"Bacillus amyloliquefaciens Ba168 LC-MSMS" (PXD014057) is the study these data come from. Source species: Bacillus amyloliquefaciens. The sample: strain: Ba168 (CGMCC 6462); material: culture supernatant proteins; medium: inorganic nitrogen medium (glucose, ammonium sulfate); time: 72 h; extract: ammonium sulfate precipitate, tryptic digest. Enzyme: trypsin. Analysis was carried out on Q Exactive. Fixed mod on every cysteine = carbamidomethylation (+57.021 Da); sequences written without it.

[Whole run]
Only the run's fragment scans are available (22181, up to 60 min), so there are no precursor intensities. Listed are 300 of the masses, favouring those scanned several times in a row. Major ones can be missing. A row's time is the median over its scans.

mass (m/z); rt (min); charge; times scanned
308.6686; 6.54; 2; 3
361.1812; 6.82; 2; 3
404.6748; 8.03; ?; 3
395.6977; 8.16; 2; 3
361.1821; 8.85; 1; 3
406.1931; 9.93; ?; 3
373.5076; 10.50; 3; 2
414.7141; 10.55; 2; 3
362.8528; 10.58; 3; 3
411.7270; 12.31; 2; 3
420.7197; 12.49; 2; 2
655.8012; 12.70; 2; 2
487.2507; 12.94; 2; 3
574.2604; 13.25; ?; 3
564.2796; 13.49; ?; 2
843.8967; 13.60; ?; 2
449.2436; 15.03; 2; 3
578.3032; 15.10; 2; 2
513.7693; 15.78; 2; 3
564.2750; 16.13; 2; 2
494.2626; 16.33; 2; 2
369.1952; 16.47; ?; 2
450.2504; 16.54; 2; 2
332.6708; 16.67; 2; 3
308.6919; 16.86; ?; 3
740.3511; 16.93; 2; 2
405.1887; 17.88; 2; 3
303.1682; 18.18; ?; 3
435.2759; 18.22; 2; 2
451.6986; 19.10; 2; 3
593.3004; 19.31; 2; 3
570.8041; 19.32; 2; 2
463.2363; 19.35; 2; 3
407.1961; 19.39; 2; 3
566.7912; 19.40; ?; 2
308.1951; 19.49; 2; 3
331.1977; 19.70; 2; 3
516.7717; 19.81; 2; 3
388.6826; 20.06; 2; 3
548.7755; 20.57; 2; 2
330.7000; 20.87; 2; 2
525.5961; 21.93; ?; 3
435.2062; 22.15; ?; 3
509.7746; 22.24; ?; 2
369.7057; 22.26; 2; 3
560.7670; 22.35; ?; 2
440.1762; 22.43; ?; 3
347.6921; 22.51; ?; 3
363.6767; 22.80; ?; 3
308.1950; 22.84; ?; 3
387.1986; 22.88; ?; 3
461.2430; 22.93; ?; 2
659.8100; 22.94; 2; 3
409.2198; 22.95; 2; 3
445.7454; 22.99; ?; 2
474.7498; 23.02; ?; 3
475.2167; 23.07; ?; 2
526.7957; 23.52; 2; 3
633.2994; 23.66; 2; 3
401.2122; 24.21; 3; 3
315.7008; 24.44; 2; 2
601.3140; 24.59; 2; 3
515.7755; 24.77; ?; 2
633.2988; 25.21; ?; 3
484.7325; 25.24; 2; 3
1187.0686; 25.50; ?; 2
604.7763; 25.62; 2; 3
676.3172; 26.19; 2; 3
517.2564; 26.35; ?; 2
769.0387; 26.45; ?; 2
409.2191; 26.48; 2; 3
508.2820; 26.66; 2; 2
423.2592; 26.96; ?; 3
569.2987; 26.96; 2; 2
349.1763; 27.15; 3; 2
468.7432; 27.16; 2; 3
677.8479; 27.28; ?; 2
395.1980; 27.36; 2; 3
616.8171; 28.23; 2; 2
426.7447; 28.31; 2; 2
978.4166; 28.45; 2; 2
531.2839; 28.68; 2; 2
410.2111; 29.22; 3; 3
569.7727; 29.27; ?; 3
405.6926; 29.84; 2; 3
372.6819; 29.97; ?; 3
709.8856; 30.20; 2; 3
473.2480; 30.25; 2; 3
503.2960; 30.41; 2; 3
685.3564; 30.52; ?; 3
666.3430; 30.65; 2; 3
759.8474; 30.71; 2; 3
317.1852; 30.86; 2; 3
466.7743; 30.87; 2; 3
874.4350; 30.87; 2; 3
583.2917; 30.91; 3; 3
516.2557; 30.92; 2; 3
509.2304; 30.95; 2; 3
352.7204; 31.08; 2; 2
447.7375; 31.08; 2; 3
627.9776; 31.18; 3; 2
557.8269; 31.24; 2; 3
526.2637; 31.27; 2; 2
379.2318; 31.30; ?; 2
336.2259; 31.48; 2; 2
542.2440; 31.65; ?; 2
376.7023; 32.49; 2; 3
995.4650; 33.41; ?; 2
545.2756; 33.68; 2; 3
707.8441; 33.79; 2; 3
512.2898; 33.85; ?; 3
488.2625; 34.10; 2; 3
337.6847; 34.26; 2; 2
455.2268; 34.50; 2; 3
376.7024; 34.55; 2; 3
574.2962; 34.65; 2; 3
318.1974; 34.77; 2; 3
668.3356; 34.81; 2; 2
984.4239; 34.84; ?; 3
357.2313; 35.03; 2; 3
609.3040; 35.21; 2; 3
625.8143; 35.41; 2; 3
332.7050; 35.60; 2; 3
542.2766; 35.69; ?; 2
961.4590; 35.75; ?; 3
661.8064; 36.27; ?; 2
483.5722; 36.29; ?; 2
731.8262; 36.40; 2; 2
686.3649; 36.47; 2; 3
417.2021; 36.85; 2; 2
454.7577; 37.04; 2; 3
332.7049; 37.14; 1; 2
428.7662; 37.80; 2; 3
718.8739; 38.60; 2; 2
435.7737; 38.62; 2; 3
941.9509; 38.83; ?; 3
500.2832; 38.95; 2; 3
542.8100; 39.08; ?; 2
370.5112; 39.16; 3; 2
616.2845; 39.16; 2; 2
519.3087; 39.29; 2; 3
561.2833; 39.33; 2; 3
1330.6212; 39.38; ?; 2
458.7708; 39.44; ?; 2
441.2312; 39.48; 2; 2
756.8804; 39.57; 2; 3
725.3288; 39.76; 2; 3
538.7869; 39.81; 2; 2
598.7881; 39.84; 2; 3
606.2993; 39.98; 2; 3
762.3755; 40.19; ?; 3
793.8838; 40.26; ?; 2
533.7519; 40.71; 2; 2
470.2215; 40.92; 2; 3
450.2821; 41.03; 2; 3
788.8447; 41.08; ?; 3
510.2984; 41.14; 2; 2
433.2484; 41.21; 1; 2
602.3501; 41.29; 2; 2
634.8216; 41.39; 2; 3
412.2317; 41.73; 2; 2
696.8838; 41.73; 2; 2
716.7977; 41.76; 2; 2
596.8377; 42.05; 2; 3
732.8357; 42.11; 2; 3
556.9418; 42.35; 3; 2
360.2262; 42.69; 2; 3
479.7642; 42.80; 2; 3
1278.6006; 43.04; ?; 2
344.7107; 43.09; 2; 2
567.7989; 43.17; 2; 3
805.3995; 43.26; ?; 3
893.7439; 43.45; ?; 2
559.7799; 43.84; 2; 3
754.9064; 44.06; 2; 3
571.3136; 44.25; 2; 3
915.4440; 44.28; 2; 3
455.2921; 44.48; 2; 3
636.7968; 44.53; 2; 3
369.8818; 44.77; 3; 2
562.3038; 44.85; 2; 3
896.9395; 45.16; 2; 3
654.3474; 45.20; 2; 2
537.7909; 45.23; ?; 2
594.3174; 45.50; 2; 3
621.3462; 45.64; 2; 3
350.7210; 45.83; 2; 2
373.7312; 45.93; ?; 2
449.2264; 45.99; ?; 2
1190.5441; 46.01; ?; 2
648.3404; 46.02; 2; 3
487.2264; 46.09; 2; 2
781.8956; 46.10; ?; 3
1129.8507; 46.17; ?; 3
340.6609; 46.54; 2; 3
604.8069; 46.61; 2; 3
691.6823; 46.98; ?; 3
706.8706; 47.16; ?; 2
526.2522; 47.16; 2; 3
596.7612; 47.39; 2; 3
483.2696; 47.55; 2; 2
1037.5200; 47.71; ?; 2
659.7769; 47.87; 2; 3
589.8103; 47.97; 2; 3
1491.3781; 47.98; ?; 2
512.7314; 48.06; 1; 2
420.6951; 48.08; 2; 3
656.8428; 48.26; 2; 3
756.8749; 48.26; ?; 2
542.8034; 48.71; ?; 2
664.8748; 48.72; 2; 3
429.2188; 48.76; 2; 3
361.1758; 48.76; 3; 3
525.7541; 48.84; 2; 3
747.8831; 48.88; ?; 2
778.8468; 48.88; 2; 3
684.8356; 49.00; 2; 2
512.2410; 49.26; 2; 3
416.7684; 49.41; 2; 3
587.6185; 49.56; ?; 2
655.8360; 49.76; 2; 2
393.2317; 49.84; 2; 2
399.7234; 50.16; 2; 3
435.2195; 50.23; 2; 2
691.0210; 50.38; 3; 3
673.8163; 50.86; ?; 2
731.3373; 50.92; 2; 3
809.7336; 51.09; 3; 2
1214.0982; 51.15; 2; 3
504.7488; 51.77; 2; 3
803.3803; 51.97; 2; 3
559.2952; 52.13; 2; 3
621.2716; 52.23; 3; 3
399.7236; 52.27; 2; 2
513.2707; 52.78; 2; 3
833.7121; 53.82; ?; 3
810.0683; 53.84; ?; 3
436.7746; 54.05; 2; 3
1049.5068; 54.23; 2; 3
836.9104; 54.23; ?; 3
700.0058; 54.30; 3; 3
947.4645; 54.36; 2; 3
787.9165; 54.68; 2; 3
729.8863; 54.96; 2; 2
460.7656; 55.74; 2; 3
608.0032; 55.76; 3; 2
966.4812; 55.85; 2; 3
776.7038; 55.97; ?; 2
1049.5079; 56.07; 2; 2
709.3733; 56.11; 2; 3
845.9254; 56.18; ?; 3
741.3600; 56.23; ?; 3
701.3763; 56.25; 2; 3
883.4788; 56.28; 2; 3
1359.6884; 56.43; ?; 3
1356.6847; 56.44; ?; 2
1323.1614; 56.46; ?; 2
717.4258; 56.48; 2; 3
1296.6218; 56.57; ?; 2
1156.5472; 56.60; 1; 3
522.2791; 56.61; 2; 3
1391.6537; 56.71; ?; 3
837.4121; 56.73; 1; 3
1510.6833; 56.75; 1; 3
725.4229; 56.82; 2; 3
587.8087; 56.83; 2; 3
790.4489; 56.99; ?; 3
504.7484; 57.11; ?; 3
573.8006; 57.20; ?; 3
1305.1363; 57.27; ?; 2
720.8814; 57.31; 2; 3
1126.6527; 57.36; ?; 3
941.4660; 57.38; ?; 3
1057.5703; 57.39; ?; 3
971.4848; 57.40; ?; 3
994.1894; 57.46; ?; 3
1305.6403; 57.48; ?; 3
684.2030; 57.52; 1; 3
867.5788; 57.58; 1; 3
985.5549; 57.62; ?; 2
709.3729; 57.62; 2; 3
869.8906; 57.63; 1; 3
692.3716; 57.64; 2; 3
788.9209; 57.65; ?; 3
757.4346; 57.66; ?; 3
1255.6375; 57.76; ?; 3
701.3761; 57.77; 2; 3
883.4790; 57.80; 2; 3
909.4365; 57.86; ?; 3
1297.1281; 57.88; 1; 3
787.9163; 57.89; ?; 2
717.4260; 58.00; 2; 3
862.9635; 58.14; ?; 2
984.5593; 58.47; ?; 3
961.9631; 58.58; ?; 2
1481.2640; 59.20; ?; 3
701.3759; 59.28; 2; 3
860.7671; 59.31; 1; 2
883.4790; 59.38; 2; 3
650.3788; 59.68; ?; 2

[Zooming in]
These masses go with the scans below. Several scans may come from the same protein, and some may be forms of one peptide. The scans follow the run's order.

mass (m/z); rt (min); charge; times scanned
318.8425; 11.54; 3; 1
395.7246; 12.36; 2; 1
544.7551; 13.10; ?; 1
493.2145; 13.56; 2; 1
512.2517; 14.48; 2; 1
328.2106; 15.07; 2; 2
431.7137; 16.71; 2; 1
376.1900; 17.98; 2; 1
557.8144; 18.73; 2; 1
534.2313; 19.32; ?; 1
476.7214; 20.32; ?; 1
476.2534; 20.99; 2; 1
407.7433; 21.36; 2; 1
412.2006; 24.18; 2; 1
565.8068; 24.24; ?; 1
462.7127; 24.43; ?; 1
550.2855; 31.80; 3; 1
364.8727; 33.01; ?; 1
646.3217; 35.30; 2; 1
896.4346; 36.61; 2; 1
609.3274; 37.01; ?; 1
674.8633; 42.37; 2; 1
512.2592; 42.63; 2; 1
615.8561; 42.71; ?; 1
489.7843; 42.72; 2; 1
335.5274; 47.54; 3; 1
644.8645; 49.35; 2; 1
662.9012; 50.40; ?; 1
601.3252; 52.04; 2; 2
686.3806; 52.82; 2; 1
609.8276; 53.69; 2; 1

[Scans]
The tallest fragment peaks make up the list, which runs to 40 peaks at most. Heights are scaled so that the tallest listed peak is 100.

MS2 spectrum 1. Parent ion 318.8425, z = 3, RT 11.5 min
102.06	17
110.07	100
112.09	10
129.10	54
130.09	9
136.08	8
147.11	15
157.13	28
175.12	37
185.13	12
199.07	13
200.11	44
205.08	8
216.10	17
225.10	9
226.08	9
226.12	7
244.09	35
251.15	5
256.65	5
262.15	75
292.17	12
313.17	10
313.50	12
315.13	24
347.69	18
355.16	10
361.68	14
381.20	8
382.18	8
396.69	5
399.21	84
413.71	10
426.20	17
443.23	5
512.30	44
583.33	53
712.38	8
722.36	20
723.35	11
Interpreted peaks: {"102.06": "immonium E", "110.07": "immonium H", "112.09": "immonium R-NH3", "157.13": "AL-CO internal", "175.12": "y1", "185.13": "AL internal", "200.11": "y3(2+)", "216.10": "NE-CO internal", "225.10": "HS internal", "226.08": "NE-H2O internal", "226.12": "b2-NH3", "244.09": "NE internal", "251.15": "LH internal", "256.65": "y4(2+)", "262.15": "y2", "292.17": "y5(2+)", "313.17": "prec-NH3(3+)", "313.50": "prec-NH3(3+) 13C", "315.13": "NEA internal", "347.69": "y6-H2O(2+)", "355.16": "b3-NH3", "381.20": "y3-H2O", "382.18": "y3-NH3", "399.21": "y3", "413.71": "y7(2+)", "426.20": "b4-NH3", "443.23": "b4", "512.30": "y4", "583.33": "y5", "712.38": "y6"}
Peptide: KNEALHSR
Confidence: 99%
Also possible: none
Source protein: Serine/threonine protein kinase PrkA (prkA, A0A9Q3LHZ1)

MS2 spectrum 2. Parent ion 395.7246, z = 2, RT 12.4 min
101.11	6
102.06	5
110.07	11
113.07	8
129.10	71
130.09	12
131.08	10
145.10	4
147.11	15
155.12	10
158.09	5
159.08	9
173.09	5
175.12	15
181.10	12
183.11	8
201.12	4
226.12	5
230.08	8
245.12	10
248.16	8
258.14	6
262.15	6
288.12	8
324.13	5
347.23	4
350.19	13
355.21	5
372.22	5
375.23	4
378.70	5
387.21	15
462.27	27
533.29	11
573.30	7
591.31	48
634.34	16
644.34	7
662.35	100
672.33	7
Interpreted peaks: {"101.11": "a1", "102.06": "immonium E", "158.09": "y1-NH3", "175.12": "y1", "183.11": "b2-NH3", "201.12": "SI internal", "245.12": "y2-NH3", "262.15": "y2", "288.12": "AES internal", "375.23": "y3", "387.21": "prec-NH3(2+)", "462.27": "y4", "573.30": "y5-H2O", "591.31": "y5", "644.34": "y6-H2O", "662.35": "y6"}
Peptide: KAESISR
Confidence: 99%
Also possible: none
Source protein: Efflux RND transporter permease subunit (PV946_19070, A0AAP3YHT9)

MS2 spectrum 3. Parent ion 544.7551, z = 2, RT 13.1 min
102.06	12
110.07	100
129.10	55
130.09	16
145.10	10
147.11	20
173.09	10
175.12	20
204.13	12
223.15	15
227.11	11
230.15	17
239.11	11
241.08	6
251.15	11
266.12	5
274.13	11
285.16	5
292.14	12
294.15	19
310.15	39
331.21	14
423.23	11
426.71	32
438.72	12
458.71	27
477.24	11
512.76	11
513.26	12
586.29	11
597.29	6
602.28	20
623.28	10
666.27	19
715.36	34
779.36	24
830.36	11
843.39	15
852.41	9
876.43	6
Interpreted peaks: {"102.06": "immonium E", "110.07": "immonium H", "129.10": "y1-H2O", "130.09": "y1-NH3", "145.10": "a2", "147.11": "y1", "173.09": "b2", "223.15": "HI-CO internal", "230.15": "y2-CH4SO", "239.11": "TH internal", "251.15": "HI internal", "292.14": "b3-H2O", "294.15": "y2", "310.15": "b3", "423.23": "b4", "426.71": "y7-CH4SO(2+)", "458.71": "y7(2+)", "512.76": "prec-CH4SO(2+)", "513.26": "prec-CH4SO(2+) 13C", "602.28": "y5-CH4SO", "666.27": "y5", "715.36": "y6-CH4SO", "779.36": "y6"}
Peptide: ATHINEEM[Oxidation]K
Confidence: 99%
Also possible: none
Source protein: NAD-dependent malic enzyme (BKP66_11185, A0AAP7N532)

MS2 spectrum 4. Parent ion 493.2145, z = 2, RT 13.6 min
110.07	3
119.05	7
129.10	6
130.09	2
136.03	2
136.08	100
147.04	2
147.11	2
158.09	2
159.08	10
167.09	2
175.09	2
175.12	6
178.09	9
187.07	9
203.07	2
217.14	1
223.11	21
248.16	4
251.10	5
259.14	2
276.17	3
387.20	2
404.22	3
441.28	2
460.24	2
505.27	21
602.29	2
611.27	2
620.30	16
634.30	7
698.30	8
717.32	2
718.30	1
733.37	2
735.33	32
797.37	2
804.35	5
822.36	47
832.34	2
Interpreted peaks: {"136.08": "immonium Y", "158.09": "y1-NH3", "175.12": "y1", "203.07": "SD internal", "223.11": "a2", "251.10": "b2", "259.14": "y2-NH3", "276.17": "y2", "387.20": "y3-NH3", "404.22": "y3", "505.27": "y4", "602.29": "y5-H2O", "620.30": "y5", "717.32": "y6-H2O", "718.30": "y6-NH3", "735.33": "y6", "804.35": "y7-H2O", "822.36": "y7"}
Peptide: YSDDTQTR
Confidence: 99%
Also possible: none
Source protein: dUTP diphosphatase (PV946_14510, A0AAP3YG52)

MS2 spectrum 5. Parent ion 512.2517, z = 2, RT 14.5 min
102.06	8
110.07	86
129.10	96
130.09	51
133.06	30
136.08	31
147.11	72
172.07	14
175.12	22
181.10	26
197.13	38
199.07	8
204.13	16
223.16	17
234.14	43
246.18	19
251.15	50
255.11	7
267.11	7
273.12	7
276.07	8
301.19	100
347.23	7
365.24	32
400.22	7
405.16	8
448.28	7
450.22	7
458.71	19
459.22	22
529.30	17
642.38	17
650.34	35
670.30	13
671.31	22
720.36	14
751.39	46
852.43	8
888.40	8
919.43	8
Interpreted peaks: {"129.10": "y1-H2O", "130.09": "y1-NH3", "147.11": "y1", "172.07": "b2", "234.14": "y2", "255.11": "b3-H2O", "273.12": "b3", "347.23": "y3", "405.16": "TTSD internal", "448.28": "y4", "650.34": "y6", "751.39": "y7", "852.43": "y8"}
Peptide: NGTTSDTISK
Confidence: 99%
Also possible: none
Source protein: Efflux RND transporter permease subunit (PV946_19070, A0AAP3YHT9)

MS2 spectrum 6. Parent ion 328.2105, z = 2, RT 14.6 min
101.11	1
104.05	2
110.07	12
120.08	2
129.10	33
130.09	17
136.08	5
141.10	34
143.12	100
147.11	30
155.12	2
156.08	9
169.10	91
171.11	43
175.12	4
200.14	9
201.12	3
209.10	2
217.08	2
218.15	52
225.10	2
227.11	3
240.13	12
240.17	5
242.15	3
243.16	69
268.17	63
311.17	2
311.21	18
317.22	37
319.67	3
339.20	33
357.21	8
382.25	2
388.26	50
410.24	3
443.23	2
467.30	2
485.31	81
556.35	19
Interpreted peaks: {"101.11": "immonium K", "129.10": "y1-H2O", "130.09": "y1-NH3", "141.10": "AP-CO internal", "143.12": "a2", "147.11": "y1", "169.10": "AP internal", "171.11": "b2", "200.14": "y2-H2O", "201.12": "y2-NH3", "218.15": "y2", "240.13": "APA internal", "240.17": "a3", "242.15": "AVA internal", "243.16": "y5(2+)", "268.17": "b3", "311.21": "a4", "317.22": "y3", "339.20": "b4", "388.26": "y4", "485.31": "y5", "556.35": "y6"}
Peptide: VAPAVAK
Confidence: 99%
Also possible: none
Source protein: NAD-dependent malic enzyme (BKP66_11185, A0AAP7N532)

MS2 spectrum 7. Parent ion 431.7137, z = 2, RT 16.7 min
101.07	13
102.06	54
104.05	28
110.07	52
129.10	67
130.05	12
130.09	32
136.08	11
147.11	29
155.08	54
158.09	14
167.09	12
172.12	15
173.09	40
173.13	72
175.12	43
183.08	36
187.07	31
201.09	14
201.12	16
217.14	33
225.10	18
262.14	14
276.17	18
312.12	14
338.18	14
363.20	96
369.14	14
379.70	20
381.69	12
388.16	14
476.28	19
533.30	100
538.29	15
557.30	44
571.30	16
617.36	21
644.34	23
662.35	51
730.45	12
Interpreted peaks: {"102.06": "a1", "158.09": "y1-NH3", "173.09": "a2", "173.13": "LS-CO internal", "175.12": "y1", "183.08": "b2-H2O", "187.07": "EG internal", "201.09": "b2", "201.12": "LS internal", "276.17": "y2", "312.12": "b3-H2O", "363.20": "y3", "369.14": "b4-H2O", "476.28": "y4", "533.30": "y5", "644.34": "y6-H2O", "662.35": "y6"}
Peptide: EAEGLSTR
Confidence: 90%
Also possible: none
Source protein: Efflux RND transporter permease subunit (PV946_19070, A0AAP3YHT9)

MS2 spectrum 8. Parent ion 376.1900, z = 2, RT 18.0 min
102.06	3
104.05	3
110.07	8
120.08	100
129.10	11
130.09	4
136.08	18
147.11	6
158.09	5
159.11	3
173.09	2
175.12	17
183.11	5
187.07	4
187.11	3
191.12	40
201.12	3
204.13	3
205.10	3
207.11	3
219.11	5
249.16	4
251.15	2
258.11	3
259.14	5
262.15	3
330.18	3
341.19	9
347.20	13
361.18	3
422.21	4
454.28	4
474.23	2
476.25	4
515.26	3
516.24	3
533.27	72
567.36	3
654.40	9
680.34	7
Interpreted peaks: {"102.06": "immonium E", "120.08": "immonium F", "158.09": "y1-NH3", "173.09": "AT internal", "175.12": "y1", "187.07": "GE internal", "191.12": "a2", "205.10": "FG internal", "219.11": "b2", "258.11": "GEA internal", "259.14": "y2-NH3", "330.18": "y3-NH3", "347.20": "y3", "476.25": "y4", "515.26": "y5-H2O", "516.24": "y5-NH3", "533.27": "y5", "680.34": "y6"}
Peptide: AFGEATR
Confidence: 99%
Also possible: none
Source protein: NADH-dependent flavin oxidoreductase (PV946_02160, A0AAP3YBC3)

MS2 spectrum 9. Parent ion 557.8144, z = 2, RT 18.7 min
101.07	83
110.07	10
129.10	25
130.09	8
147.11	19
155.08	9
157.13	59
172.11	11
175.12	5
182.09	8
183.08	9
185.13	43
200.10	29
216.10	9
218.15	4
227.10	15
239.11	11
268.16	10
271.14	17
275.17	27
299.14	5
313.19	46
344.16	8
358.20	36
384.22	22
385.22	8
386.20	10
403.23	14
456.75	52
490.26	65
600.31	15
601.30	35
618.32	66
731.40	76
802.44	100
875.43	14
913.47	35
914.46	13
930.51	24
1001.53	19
Interpreted peaks: {"101.07": "immonium Q", "129.10": "y1-H2O", "130.09": "y1-NH3", "147.11": "y1", "157.13": "a2", "172.11": "AQ-CO internal", "185.13": "b2", "200.10": "AQ internal", "216.10": "QS internal", "218.15": "y2", "271.14": "AQA internal", "275.17": "y3", "313.19": "b3", "344.16": "QSQ internal", "384.22": "b4", "385.22": "y4-H2O", "386.20": "y4-NH3", "403.23": "y4", "456.75": "y9-H2O(2+)", "490.26": "y5", "600.31": "y6-H2O", "601.30": "y6-NH3", "618.32": "y6", "731.40": "y7", "802.44": "y8", "913.47": "y9-NH3", "930.51": "y9", "1001.53": "y10"}
Peptide: LAQAIQSQGAK
Confidence: 99%
Also possible: none
Source protein: NADH-dependent flavin oxidoreductase (PV946_02160, A0AAP3YBC3)

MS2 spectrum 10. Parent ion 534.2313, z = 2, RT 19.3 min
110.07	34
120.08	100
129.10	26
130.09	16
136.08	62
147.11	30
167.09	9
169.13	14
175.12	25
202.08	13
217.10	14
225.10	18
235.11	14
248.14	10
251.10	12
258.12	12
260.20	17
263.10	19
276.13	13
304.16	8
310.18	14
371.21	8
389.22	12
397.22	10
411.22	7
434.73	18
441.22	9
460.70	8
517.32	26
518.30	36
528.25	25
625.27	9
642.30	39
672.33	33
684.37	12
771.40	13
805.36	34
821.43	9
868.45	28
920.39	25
Interpreted peaks: {"110.07": "immonium H", "120.08": "immonium F", "136.08": "immonium Y", "175.12": "y1", "202.08": "NS internal", "225.10": "SH internal", "235.11": "a2", "263.10": "b2", "304.16": "y2", "441.22": "y3", "460.70": "y7(2+)", "528.25": "y4", "625.27": "y5-NH3", "642.30": "y5", "805.36": "y6", "920.39": "y7"}
Peptide: FDYNSHER
Confidence: 99%
Also possible: none
Source protein: Serine/threonine protein kinase PrkA (prkA, A0A9Q3LHZ1)

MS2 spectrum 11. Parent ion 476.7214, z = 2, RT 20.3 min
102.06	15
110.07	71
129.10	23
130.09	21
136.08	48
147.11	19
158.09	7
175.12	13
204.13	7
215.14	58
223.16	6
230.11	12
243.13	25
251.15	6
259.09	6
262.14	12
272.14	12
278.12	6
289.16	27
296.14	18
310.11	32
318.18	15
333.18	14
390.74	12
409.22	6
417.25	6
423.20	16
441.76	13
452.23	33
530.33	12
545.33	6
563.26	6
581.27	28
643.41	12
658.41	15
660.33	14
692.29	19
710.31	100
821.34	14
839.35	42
Interpreted peaks: {"102.06": "immonium E", "136.08": "immonium Y", "158.09": "y1-NH3", "175.12": "y1", "215.14": "a2", "243.13": "b2", "259.09": "EE internal", "272.14": "y3-NH3", "289.16": "y3", "452.23": "y4", "563.26": "y5-H2O", "581.27": "y5", "692.29": "y6-H2O", "710.31": "y6", "821.34": "y7-H2O", "839.35": "y7"}
Peptide: LEEEYGGR
Confidence: 99%
Also possible: none
Source protein: Serine/threonine protein kinase PrkA (prkA, A0A9Q3LHZ1)
Likely also present: ASHILVADK, 2+, precursor 477.27. Ions: y1 147.11, y2 262.14, b3 296.14, y3 333.18, b4 409.22, y5 545.33, y6 658.41

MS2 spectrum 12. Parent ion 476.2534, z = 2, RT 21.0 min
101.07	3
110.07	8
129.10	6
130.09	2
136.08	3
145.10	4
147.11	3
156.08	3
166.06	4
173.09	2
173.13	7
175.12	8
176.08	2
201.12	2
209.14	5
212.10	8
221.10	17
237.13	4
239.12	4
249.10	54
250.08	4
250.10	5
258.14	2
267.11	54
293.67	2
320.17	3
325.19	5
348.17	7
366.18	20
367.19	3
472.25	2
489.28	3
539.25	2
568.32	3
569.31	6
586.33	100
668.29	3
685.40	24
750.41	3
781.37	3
Interpreted peaks: {"110.07": "immonium H", "173.13": "IS-CO internal", "175.12": "y1", "201.12": "IS internal", "209.14": "HV-CO internal", "212.10": "PN internal", "237.13": "HV internal", "239.12": "a2", "249.10": "b2-H2O", "267.11": "b2", "293.67": "y5(2+)", "325.19": "PNI internal", "348.17": "b3-H2O", "366.18": "b3", "472.25": "y4-NH3", "489.28": "y4", "568.32": "y5-H2O", "586.33": "y5", "685.40": "y6"}
Peptide: EHVPNISR
Confidence: 99%
Also possible: none
Source protein: a variant or close relative of 2-isopropylmalate synthase (leuA, A0AAP3YBW0)

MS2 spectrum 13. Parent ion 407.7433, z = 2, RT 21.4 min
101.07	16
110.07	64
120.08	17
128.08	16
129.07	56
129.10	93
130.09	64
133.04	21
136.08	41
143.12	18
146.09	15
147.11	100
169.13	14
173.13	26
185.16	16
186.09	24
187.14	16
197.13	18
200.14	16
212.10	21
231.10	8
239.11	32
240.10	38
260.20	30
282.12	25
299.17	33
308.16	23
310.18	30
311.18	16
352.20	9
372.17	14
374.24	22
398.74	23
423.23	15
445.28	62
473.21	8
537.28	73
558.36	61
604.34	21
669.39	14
Interpreted peaks: {"101.07": "a1", "129.10": "y1-H2O", "130.09": "y1-NH3", "147.11": "y1", "186.09": "AN internal", "239.11": "b2-H2O", "240.10": "b2-NH3", "260.20": "y2", "299.17": "LAN internal", "352.20": "b3-H2O", "374.24": "y3", "398.74": "prec-H2O(2+)", "423.23": "b4-H2O", "445.28": "y4", "537.28": "b5-H2O", "558.36": "y5", "669.39": "y6-NH3"}
Peptide: QQLANIK
Confidence: 99%
Also possible: none
Source protein: Large ribosomal subunit protein bL35 (rpmI, A0A9Q3LF46)

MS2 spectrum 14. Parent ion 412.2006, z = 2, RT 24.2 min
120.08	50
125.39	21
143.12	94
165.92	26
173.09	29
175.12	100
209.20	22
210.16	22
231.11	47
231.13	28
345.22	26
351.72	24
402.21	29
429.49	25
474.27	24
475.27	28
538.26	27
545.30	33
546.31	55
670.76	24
Interpreted peaks: none made
Peptide: no reliable match

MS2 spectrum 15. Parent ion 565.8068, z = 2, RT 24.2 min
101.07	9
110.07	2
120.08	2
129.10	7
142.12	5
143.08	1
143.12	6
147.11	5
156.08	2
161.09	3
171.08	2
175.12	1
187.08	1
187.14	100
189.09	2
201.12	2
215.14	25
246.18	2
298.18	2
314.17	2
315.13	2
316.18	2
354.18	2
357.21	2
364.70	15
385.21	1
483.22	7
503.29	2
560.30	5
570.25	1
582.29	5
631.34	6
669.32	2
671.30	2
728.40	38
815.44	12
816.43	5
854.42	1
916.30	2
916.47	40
Interpreted peaks: {"101.07": "immonium Q", "129.10": "y1-H2O", "147.11": "y1", "161.09": "TS-CO internal", "171.08": "TS-H2O internal", "187.14": "a2", "189.09": "TS internal", "215.14": "b2", "246.18": "y2", "298.18": "b3-H2O", "315.13": "GQE internal", "316.18": "b3", "354.18": "PAGQ internal", "357.21": "y3-H2O", "364.70": "y7(2+)", "385.21": "b4-H2O", "483.22": "PAGQE internal", "503.29": "y4", "560.30": "y5", "582.29": "PAGQEV internal", "631.34": "y6", "728.40": "y7", "815.44": "y8", "916.47": "y9"}
Peptide: TITSPAGQEVK
Confidence: 99%
Also possible: none
Source protein: Efflux RND transporter permease subunit (PV946_19070, A0AAP3YHT9)

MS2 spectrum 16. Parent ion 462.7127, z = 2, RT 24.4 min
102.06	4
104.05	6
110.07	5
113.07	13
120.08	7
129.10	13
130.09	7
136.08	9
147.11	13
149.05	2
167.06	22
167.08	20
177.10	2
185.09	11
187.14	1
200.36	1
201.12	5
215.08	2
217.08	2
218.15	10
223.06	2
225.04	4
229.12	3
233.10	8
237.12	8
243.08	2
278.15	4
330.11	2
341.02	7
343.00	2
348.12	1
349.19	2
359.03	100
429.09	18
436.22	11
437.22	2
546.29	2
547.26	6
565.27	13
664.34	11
Interpreted peaks: {"102.06": "a1", "104.05": "immonium M", "129.10": "y1-H2O", "130.09": "y1-NH3", "147.11": "y1", "201.12": "y2-NH3", "218.15": "y2", "233.10": "a2", "243.08": "b2-H2O", "330.11": "ESM-H2O internal", "348.12": "ESM internal", "349.19": "y3", "436.22": "y4", "547.26": "y5-H2O", "565.27": "y5", "664.34": "y6"}
Peptide: EMVESMAK
Confidence: 99%
Also possible: none
Source protein: NAD-dependent malic enzyme (BKP66_11185, A0AAP7N532)

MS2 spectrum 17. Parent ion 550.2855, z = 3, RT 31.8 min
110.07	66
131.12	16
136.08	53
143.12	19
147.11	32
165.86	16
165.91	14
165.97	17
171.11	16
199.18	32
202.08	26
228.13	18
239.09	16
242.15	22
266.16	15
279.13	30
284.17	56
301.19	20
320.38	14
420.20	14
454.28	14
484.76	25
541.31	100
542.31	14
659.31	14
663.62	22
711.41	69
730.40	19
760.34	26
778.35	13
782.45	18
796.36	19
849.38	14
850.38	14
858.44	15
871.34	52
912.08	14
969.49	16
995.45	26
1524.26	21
Interpreted peaks: {"110.07": "immonium H", "143.12": "IG-CO internal", "147.11": "y1", "171.11": "IG internal", "202.08": "b2", "228.13": "NI internal", "242.15": "AGI internal", "266.16": "y2-H2O", "284.17": "y2", "454.28": "y4", "541.31": "y5", "711.41": "y7", "778.35": "b8-H2O", "782.45": "y8", "796.36": "b8", "849.38": "b9-H2O", "850.38": "b9-H2O 13C", "995.45": "b11"}
Peptide: SNIGHAESAAGISGLHK
Confidence: 99%
Also possible: none
Source protein: Polyketide synthase type I (difH, Q1RS46)

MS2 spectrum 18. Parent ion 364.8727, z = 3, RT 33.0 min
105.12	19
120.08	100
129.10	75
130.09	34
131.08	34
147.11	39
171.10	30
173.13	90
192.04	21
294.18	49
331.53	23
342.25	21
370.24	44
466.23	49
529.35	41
Interpreted peaks: {"120.08": "b3-H2O(2+)", "129.10": "y1-H2O", "130.09": "y1-NH3", "147.11": "y1", "294.18": "y2", "342.25": "a4", "370.24": "b4", "466.23": "y4"}
Peptide: KGAIVSAGDFK
Confidence: 90%
Also possible: none
Source protein: Large ribosomal subunit protein bL35 (rpmI, A0A9Q3LF46)

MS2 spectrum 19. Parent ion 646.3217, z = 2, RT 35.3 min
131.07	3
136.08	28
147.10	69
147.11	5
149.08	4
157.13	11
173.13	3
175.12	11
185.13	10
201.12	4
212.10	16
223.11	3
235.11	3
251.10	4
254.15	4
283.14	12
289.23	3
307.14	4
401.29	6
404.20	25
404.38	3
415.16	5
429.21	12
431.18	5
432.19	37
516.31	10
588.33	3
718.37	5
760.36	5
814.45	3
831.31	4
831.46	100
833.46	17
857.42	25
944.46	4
Interpreted peaks: {"136.08": "immonium Y", "147.11": "y1", "157.13": "a2", "185.13": "b2", "254.15": "PGV internal", "307.14": "y2", "404.20": "y3", "429.21": "y8(2+)", "760.36": "y7", "857.42": "y8", "944.46": "y9"}
Peptide: LAYSPGVAEPCK
Confidence: 99%
Also possible: none
Source protein: NAD-dependent malic enzyme (BKP66_11185, A0AAP7N532)

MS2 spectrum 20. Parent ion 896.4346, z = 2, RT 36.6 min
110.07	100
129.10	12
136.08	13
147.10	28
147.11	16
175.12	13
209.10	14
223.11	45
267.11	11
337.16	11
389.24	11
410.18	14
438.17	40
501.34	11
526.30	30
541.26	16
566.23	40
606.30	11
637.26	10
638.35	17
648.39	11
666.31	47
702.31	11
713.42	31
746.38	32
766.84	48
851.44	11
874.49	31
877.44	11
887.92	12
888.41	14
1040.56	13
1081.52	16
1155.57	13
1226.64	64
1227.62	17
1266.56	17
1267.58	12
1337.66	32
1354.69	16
Interpreted peaks: {"110.07": "immonium H", "129.10": "y1-H2O", "147.11": "y1", "209.10": "AH internal", "267.11": "HE internal", "337.16": "AHQ internal", "389.24": "y3", "410.18": "a4", "438.17": "b4", "526.30": "y4", "566.23": "b5", "637.26": "b6", "702.31": "b13(2+)", "746.38": "y13(2+)", "766.84": "b14(2+)", "887.92": "prec-NH3(2+)", "888.41": "prec-NH3(2+) 13C", "1040.56": "y9", "1226.64": "y11", "1266.56": "b12", "1337.66": "y12-NH3", "1354.69": "y12"}
Peptide: NDAHQADSSLNLHELK
Confidence: 99%
Also possible: none
Source protein: 2-isopropylmalate synthase (leuA, A0AAP3YBW0)

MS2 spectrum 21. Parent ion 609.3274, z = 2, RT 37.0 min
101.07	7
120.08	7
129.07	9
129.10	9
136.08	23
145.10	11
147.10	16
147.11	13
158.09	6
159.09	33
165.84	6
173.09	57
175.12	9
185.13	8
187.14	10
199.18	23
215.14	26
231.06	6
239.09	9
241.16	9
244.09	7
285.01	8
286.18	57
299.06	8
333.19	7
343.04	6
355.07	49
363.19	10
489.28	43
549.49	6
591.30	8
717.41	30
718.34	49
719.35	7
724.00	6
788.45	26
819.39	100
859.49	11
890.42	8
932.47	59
Interpreted peaks: {"145.10": "a2", "158.09": "y1-NH3", "173.09": "b2", "175.12": "y1", "185.13": "AI internal", "187.14": "IT-CO internal", "215.14": "IT internal", "286.18": "b3", "489.28": "y5", "718.34": "y8", "819.39": "y9", "932.47": "y10"}
Peptide: TAIITGGDSGIGR
Confidence: 90%
Also possible: TALITGGDSGIGR (prob. 10%)
Source protein: NAD(P)-dependent oxidoreductase (A0A1L2BX76)

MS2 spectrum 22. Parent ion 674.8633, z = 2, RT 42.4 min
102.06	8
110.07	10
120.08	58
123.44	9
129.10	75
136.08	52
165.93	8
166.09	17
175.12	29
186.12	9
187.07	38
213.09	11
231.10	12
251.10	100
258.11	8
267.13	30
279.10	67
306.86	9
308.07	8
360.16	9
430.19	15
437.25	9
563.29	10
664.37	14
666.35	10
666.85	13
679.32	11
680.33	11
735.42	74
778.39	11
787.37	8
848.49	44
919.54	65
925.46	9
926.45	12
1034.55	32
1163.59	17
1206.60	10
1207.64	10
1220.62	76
Interpreted peaks: {"102.06": "immonium E", "136.08": "immonium Y", "175.12": "y1", "186.12": "b2", "187.07": "GE internal", "430.19": "b4", "437.25": "y3", "664.37": "y5", "666.35": "prec-NH3(2+)", "666.85": "prec-NH3(2+) 13C", "735.42": "y6", "848.49": "y7", "919.54": "y8", "1034.55": "y9", "1163.59": "y10", "1220.62": "y11"}
Peptide: KGEDALAQVYVR
Confidence: 99%
Also possible: none
Source protein: a variant or close relative of 2-isopropylmalate synthase (leuA, A0AAP3YBW0)

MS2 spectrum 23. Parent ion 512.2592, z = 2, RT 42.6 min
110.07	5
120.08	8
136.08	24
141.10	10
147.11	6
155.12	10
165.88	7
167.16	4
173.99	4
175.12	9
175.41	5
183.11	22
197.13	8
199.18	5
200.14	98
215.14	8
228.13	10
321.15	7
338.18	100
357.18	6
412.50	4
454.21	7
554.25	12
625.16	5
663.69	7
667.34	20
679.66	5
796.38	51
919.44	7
Interpreted peaks: {"136.08": "immonium Y", "175.12": "y1", "197.13": "LT-H2O internal", "200.14": "a2", "215.14": "LT internal", "228.13": "b2", "321.15": "y2-NH3", "338.18": "y2", "357.18": "b3", "554.25": "y4", "667.34": "y5", "796.38": "y6"}
Peptide: NIELTDYR
Confidence: 99%
Also possible: none
Source protein: 2-isopropylmalate synthase (leuA, A0AAP3YBW0)

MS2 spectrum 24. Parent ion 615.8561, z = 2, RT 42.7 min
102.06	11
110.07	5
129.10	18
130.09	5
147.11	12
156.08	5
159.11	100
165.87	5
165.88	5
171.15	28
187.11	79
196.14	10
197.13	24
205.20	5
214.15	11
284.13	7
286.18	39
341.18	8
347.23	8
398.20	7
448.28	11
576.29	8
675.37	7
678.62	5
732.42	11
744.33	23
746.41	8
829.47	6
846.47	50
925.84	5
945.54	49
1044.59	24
Interpreted peaks: {"129.10": "y1-H2O", "130.09": "y1-NH3", "147.11": "y1", "159.11": "a2", "187.11": "b2", "286.18": "b3", "347.23": "y3", "448.28": "y4", "732.42": "y7", "846.47": "y8", "945.54": "y9", "1044.59": "y10"}
Peptide: SVVVNGNITSIK
Confidence: 99%
Also possible: none
Source protein: Efflux RND transporter permease subunit (PV946_19070, A0AAP3YHT9)

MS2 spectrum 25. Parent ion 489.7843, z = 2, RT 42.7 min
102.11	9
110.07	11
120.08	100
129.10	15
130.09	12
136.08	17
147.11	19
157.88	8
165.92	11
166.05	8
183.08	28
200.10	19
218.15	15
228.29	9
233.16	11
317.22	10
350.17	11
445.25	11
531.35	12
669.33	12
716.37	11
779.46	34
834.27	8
Interpreted peaks: none made
Peptide: no peptide assigned

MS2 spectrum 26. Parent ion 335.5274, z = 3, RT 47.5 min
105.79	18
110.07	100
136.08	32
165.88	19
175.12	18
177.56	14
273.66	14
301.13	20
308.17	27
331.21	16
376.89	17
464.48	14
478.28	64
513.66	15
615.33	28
Interpreted peaks: {"110.07": "immonium H", "136.08": "immonium Y", "175.12": "y1", "301.13": "YH internal", "308.17": "y5(2+)", "331.21": "y3", "478.28": "y4", "615.33": "y5"}
Peptide: LLYHFGVR
Confidence: 99%
Also possible: none
Source protein: NAD-dependent malic enzyme (BKP66_11185, A0AAP7N532)

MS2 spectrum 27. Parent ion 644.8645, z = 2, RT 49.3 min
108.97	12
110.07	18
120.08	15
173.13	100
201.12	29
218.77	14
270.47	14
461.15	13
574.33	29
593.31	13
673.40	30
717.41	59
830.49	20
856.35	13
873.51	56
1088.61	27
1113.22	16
Interpreted peaks: {"173.13": "a2", "201.12": "b2", "574.33": "y5", "673.40": "y6", "873.51": "y8", "1088.61": "y10"}
Peptide: SLSQSLVTQGIR
Confidence: 90%
Also possible: none
Source protein: NAD(P)-dependent oxidoreductase (A0A1L2BX76)

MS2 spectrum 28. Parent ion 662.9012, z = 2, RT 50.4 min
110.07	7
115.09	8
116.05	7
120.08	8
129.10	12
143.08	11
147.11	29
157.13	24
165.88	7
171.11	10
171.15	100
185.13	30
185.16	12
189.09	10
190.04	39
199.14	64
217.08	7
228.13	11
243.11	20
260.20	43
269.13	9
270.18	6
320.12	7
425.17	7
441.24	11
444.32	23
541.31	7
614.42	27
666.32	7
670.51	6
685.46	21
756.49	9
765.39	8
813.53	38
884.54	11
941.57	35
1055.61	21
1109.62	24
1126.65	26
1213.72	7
Interpreted peaks: {"115.09": "AA-CO internal", "129.10": "y1-H2O", "143.08": "AA internal", "147.11": "y1", "157.13": "IA-CO internal", "171.11": "VA internal", "171.15": "a2", "185.13": "IA internal", "199.14": "b2", "243.11": "ANG internal", "260.20": "y2", "270.18": "b3", "441.24": "b5", "444.32": "y4", "614.42": "y6", "685.46": "y7", "756.49": "y8", "813.53": "y9", "884.54": "y10", "941.57": "y11", "1055.61": "y12", "1109.62": "y13-NH3", "1126.65": "y13"}
Peptide: VVANGAGAAGIAIIK
Confidence: 99%
Also possible: none
Source protein: NAD-dependent malic enzyme (BKP66_11185, A0AAP7N532)

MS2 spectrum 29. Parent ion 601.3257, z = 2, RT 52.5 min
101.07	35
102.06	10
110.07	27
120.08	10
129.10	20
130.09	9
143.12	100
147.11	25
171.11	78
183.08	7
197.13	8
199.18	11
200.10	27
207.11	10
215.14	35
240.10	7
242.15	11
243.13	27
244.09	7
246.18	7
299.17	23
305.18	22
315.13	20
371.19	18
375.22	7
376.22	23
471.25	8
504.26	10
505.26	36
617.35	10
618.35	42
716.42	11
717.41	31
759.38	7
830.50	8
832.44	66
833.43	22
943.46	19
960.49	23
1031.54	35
Interpreted peaks: {"101.07": "immonium Q", "102.06": "immonium E", "129.10": "y1-H2O", "130.09": "y1-NH3", "143.12": "a2", "147.11": "y1", "171.11": "b2", "200.10": "AQ internal", "215.14": "LE-CO internal", "242.15": "b3", "243.13": "LE internal", "244.09": "QD internal", "305.18": "y3", "315.13": "AQD internal", "376.22": "y4", "505.26": "y5", "618.35": "y6", "717.41": "y7", "832.44": "y8", "943.46": "y9-NH3", "960.49": "y9", "1031.54": "y10"}
Peptide: GIAQDVLEASAK
Confidence: 99%
Also possible: none
Source protein: 2-isopropylmalate synthase (leuA, A0AAP3YBW0)

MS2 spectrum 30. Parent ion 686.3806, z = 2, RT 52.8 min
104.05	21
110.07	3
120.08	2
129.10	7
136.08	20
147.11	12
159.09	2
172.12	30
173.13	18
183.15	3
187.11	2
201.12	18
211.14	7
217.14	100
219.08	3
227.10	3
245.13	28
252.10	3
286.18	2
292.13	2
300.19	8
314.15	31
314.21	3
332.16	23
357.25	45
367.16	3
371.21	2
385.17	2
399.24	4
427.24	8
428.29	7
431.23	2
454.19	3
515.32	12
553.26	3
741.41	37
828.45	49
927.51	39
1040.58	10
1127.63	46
Interpreted peaks: {"104.05": "immonium M", "129.10": "y1-H2O", "147.11": "y1", "173.13": "IS-CO internal", "183.15": "PI-CO internal", "187.11": "VS internal", "201.12": "IS internal", "211.14": "PI internal", "217.14": "a2", "227.10": "PE internal", "245.13": "b2", "300.19": "SIV internal", "314.15": "b3-H2O", "314.21": "ISI internal", "332.16": "b3", "357.25": "y3", "371.21": "y7(2+)", "385.17": "PESA internal", "427.24": "b4-H2O", "428.29": "y4", "515.32": "y5", "741.41": "y7", "828.45": "y8", "927.51": "y9", "1040.58": "y10", "1127.63": "y11"}
Peptide: MISIVSPESAPIK
Confidence: 99%
Also possible: none
Source protein: Putative regulatory protein BKP66_01650 (remA, A0A0D7XWG8)

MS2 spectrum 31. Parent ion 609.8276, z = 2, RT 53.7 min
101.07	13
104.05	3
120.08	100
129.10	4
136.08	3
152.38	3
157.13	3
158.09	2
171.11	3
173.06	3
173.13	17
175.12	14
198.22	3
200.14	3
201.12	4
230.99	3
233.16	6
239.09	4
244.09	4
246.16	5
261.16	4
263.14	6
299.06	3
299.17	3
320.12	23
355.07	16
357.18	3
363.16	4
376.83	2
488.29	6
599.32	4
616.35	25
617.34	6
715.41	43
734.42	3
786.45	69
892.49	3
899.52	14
Interpreted peaks: {"101.07": "immonium Q", "120.08": "immonium F", "158.09": "y1-NH3", "171.11": "AV internal", "173.06": "b2", "175.12": "y1", "233.16": "FL-CO internal", "246.16": "y2", "261.16": "FL internal", "299.17": "AVQ internal", "320.12": "b3", "357.18": "VQE internal", "488.29": "y4", "599.32": "y5-NH3", "616.35": "y5", "715.41": "y6", "786.45": "y7", "899.52": "y8"}
Peptide: GDFLAVQEIAR
Confidence: 99%
Also possible: none
Source protein: 2-isopropylmalate synthase (leuA, A0AAP3YBW0)

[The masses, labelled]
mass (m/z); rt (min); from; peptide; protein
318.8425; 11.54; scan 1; KNEALHSR; prkA
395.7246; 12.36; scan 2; KAESISR; Efflux RND transporter permease subunit (A0AAP3YHT9)
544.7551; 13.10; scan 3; ATHINEEM[Oxidation]K; NAD-dependent malic enzyme (A0AAP7N532)
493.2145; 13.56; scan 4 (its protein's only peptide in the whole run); YSDDTQTR; dUTP diphosphatase (A0AAP3YG52) (rests on one peptide)
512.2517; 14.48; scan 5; NGTTSDTISK; Efflux RND transporter permease subunit (A0AAP3YHT9)
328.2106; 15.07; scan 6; VAPAVAK; NAD-dependent malic enzyme (A0AAP7N532)
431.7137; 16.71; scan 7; EAEGLSTR; Efflux RND transporter permease subunit (A0AAP3YHT9)
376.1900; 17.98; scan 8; AFGEATR; NADH-dependent flavin oxidoreductase (A0AAP3YBC3)
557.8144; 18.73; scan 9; LAQAIQSQGAK; NADH-dependent flavin oxidoreductase (A0AAP3YBC3)
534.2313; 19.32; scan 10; FDYNSHER; prkA
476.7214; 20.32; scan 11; LEEEYGGR; prkA
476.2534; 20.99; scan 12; EHVPNISR; a variant or close relative of leuA
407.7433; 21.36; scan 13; QQLANIK; rpmI
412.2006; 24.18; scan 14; unknown; -
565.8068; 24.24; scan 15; TITSPAGQEVK; Efflux RND transporter permease subunit (A0AAP3YHT9)
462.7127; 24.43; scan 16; EMVESMAK; NAD-dependent malic enzyme (A0AAP7N532)
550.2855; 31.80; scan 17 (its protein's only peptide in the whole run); SNIGHAESAAGISGLHK; difH (rests on one peptide)
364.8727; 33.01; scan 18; KGAIVSAGDFK; rpmI
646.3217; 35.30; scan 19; LAYSPGVAEPCK; NAD-dependent malic enzyme (A0AAP7N532)
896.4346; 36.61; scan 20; NDAHQADSSLNLHELK; leuA
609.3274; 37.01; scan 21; TAIITGGDSGIGR; NAD(P)-dependent oxidoreductase (A0A1L2BX76)
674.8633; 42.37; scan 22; KGEDALAQVYVR; a variant or close relative of leuA
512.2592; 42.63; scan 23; NIELTDYR; leuA
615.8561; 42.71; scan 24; SVVVNGNITSIK; Efflux RND transporter permease subunit (A0AAP3YHT9)
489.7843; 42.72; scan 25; unknown; -
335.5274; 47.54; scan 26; LLYHFGVR; NAD-dependent malic enzyme (A0AAP7N532)
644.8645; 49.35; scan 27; SLSQSLVTQGIR; NAD(P)-dependent oxidoreductase (A0A1L2BX76)
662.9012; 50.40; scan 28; VVANGAGAAGIAIIK; NAD-dependent malic enzyme (A0AAP7N532)
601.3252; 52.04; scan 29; GIAQDVLEASAK; leuA
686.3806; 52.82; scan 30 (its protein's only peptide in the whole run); MISIVSPESAPIK; remA (rests on one peptide)
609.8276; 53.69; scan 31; GDFLAVQEIAR; leuA

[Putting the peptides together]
- Scans 1, 10 and 11: 3 peptides of Serine/threonine protein kinase PrkA (prkA, A0A9Q3LHZ1). These scans cover residues 174-181, 307-314 and 559-566 of its 631 residues.
- Scans 2, 5, 7, 15 and 24: 5 peptides of Efflux RND transporter permease subunit (PV946_19070, A0AAP3YHT9). These scans cover residues 226-237, 297-303, 794-804, 813-822 and 958-965 of its 1047 residues.
- Scans 3, 6, 16, 19, 26 and 28: 6 peptides of NAD-dependent malic enzyme (BKP66_11185, A0AAP7N532). These scans cover residues 34-45, 187-209, 270-277, 333-341 and 371-377 of its 410 residues.
- Scans 8 and 9: 2 peptides of NADH-dependent flavin oxidoreductase (PV946_02160, A0AAP3YBC3). These scans cover residues 90-100 and 150-156 of its 372 residues.
- Scans 12, 20, 22, 23, 29 and 31: 6 peptides of 2-isopropylmalate synthase (leuA, A0AAP3YBW0) or of its close relatives.
- Scans 13 and 18: 2 peptides of Large ribosomal subunit protein bL35 (rpmI, A0A9Q3LF46). These scans cover residues 46-56 and 60-66 of its 66 residues.
- Scans 21 and 27: 2 peptides of NAD(P)-dependent oxidoreductase (A0A1L2BX76). These scans cover residues 43-55 and 203-214 of its 285 residues.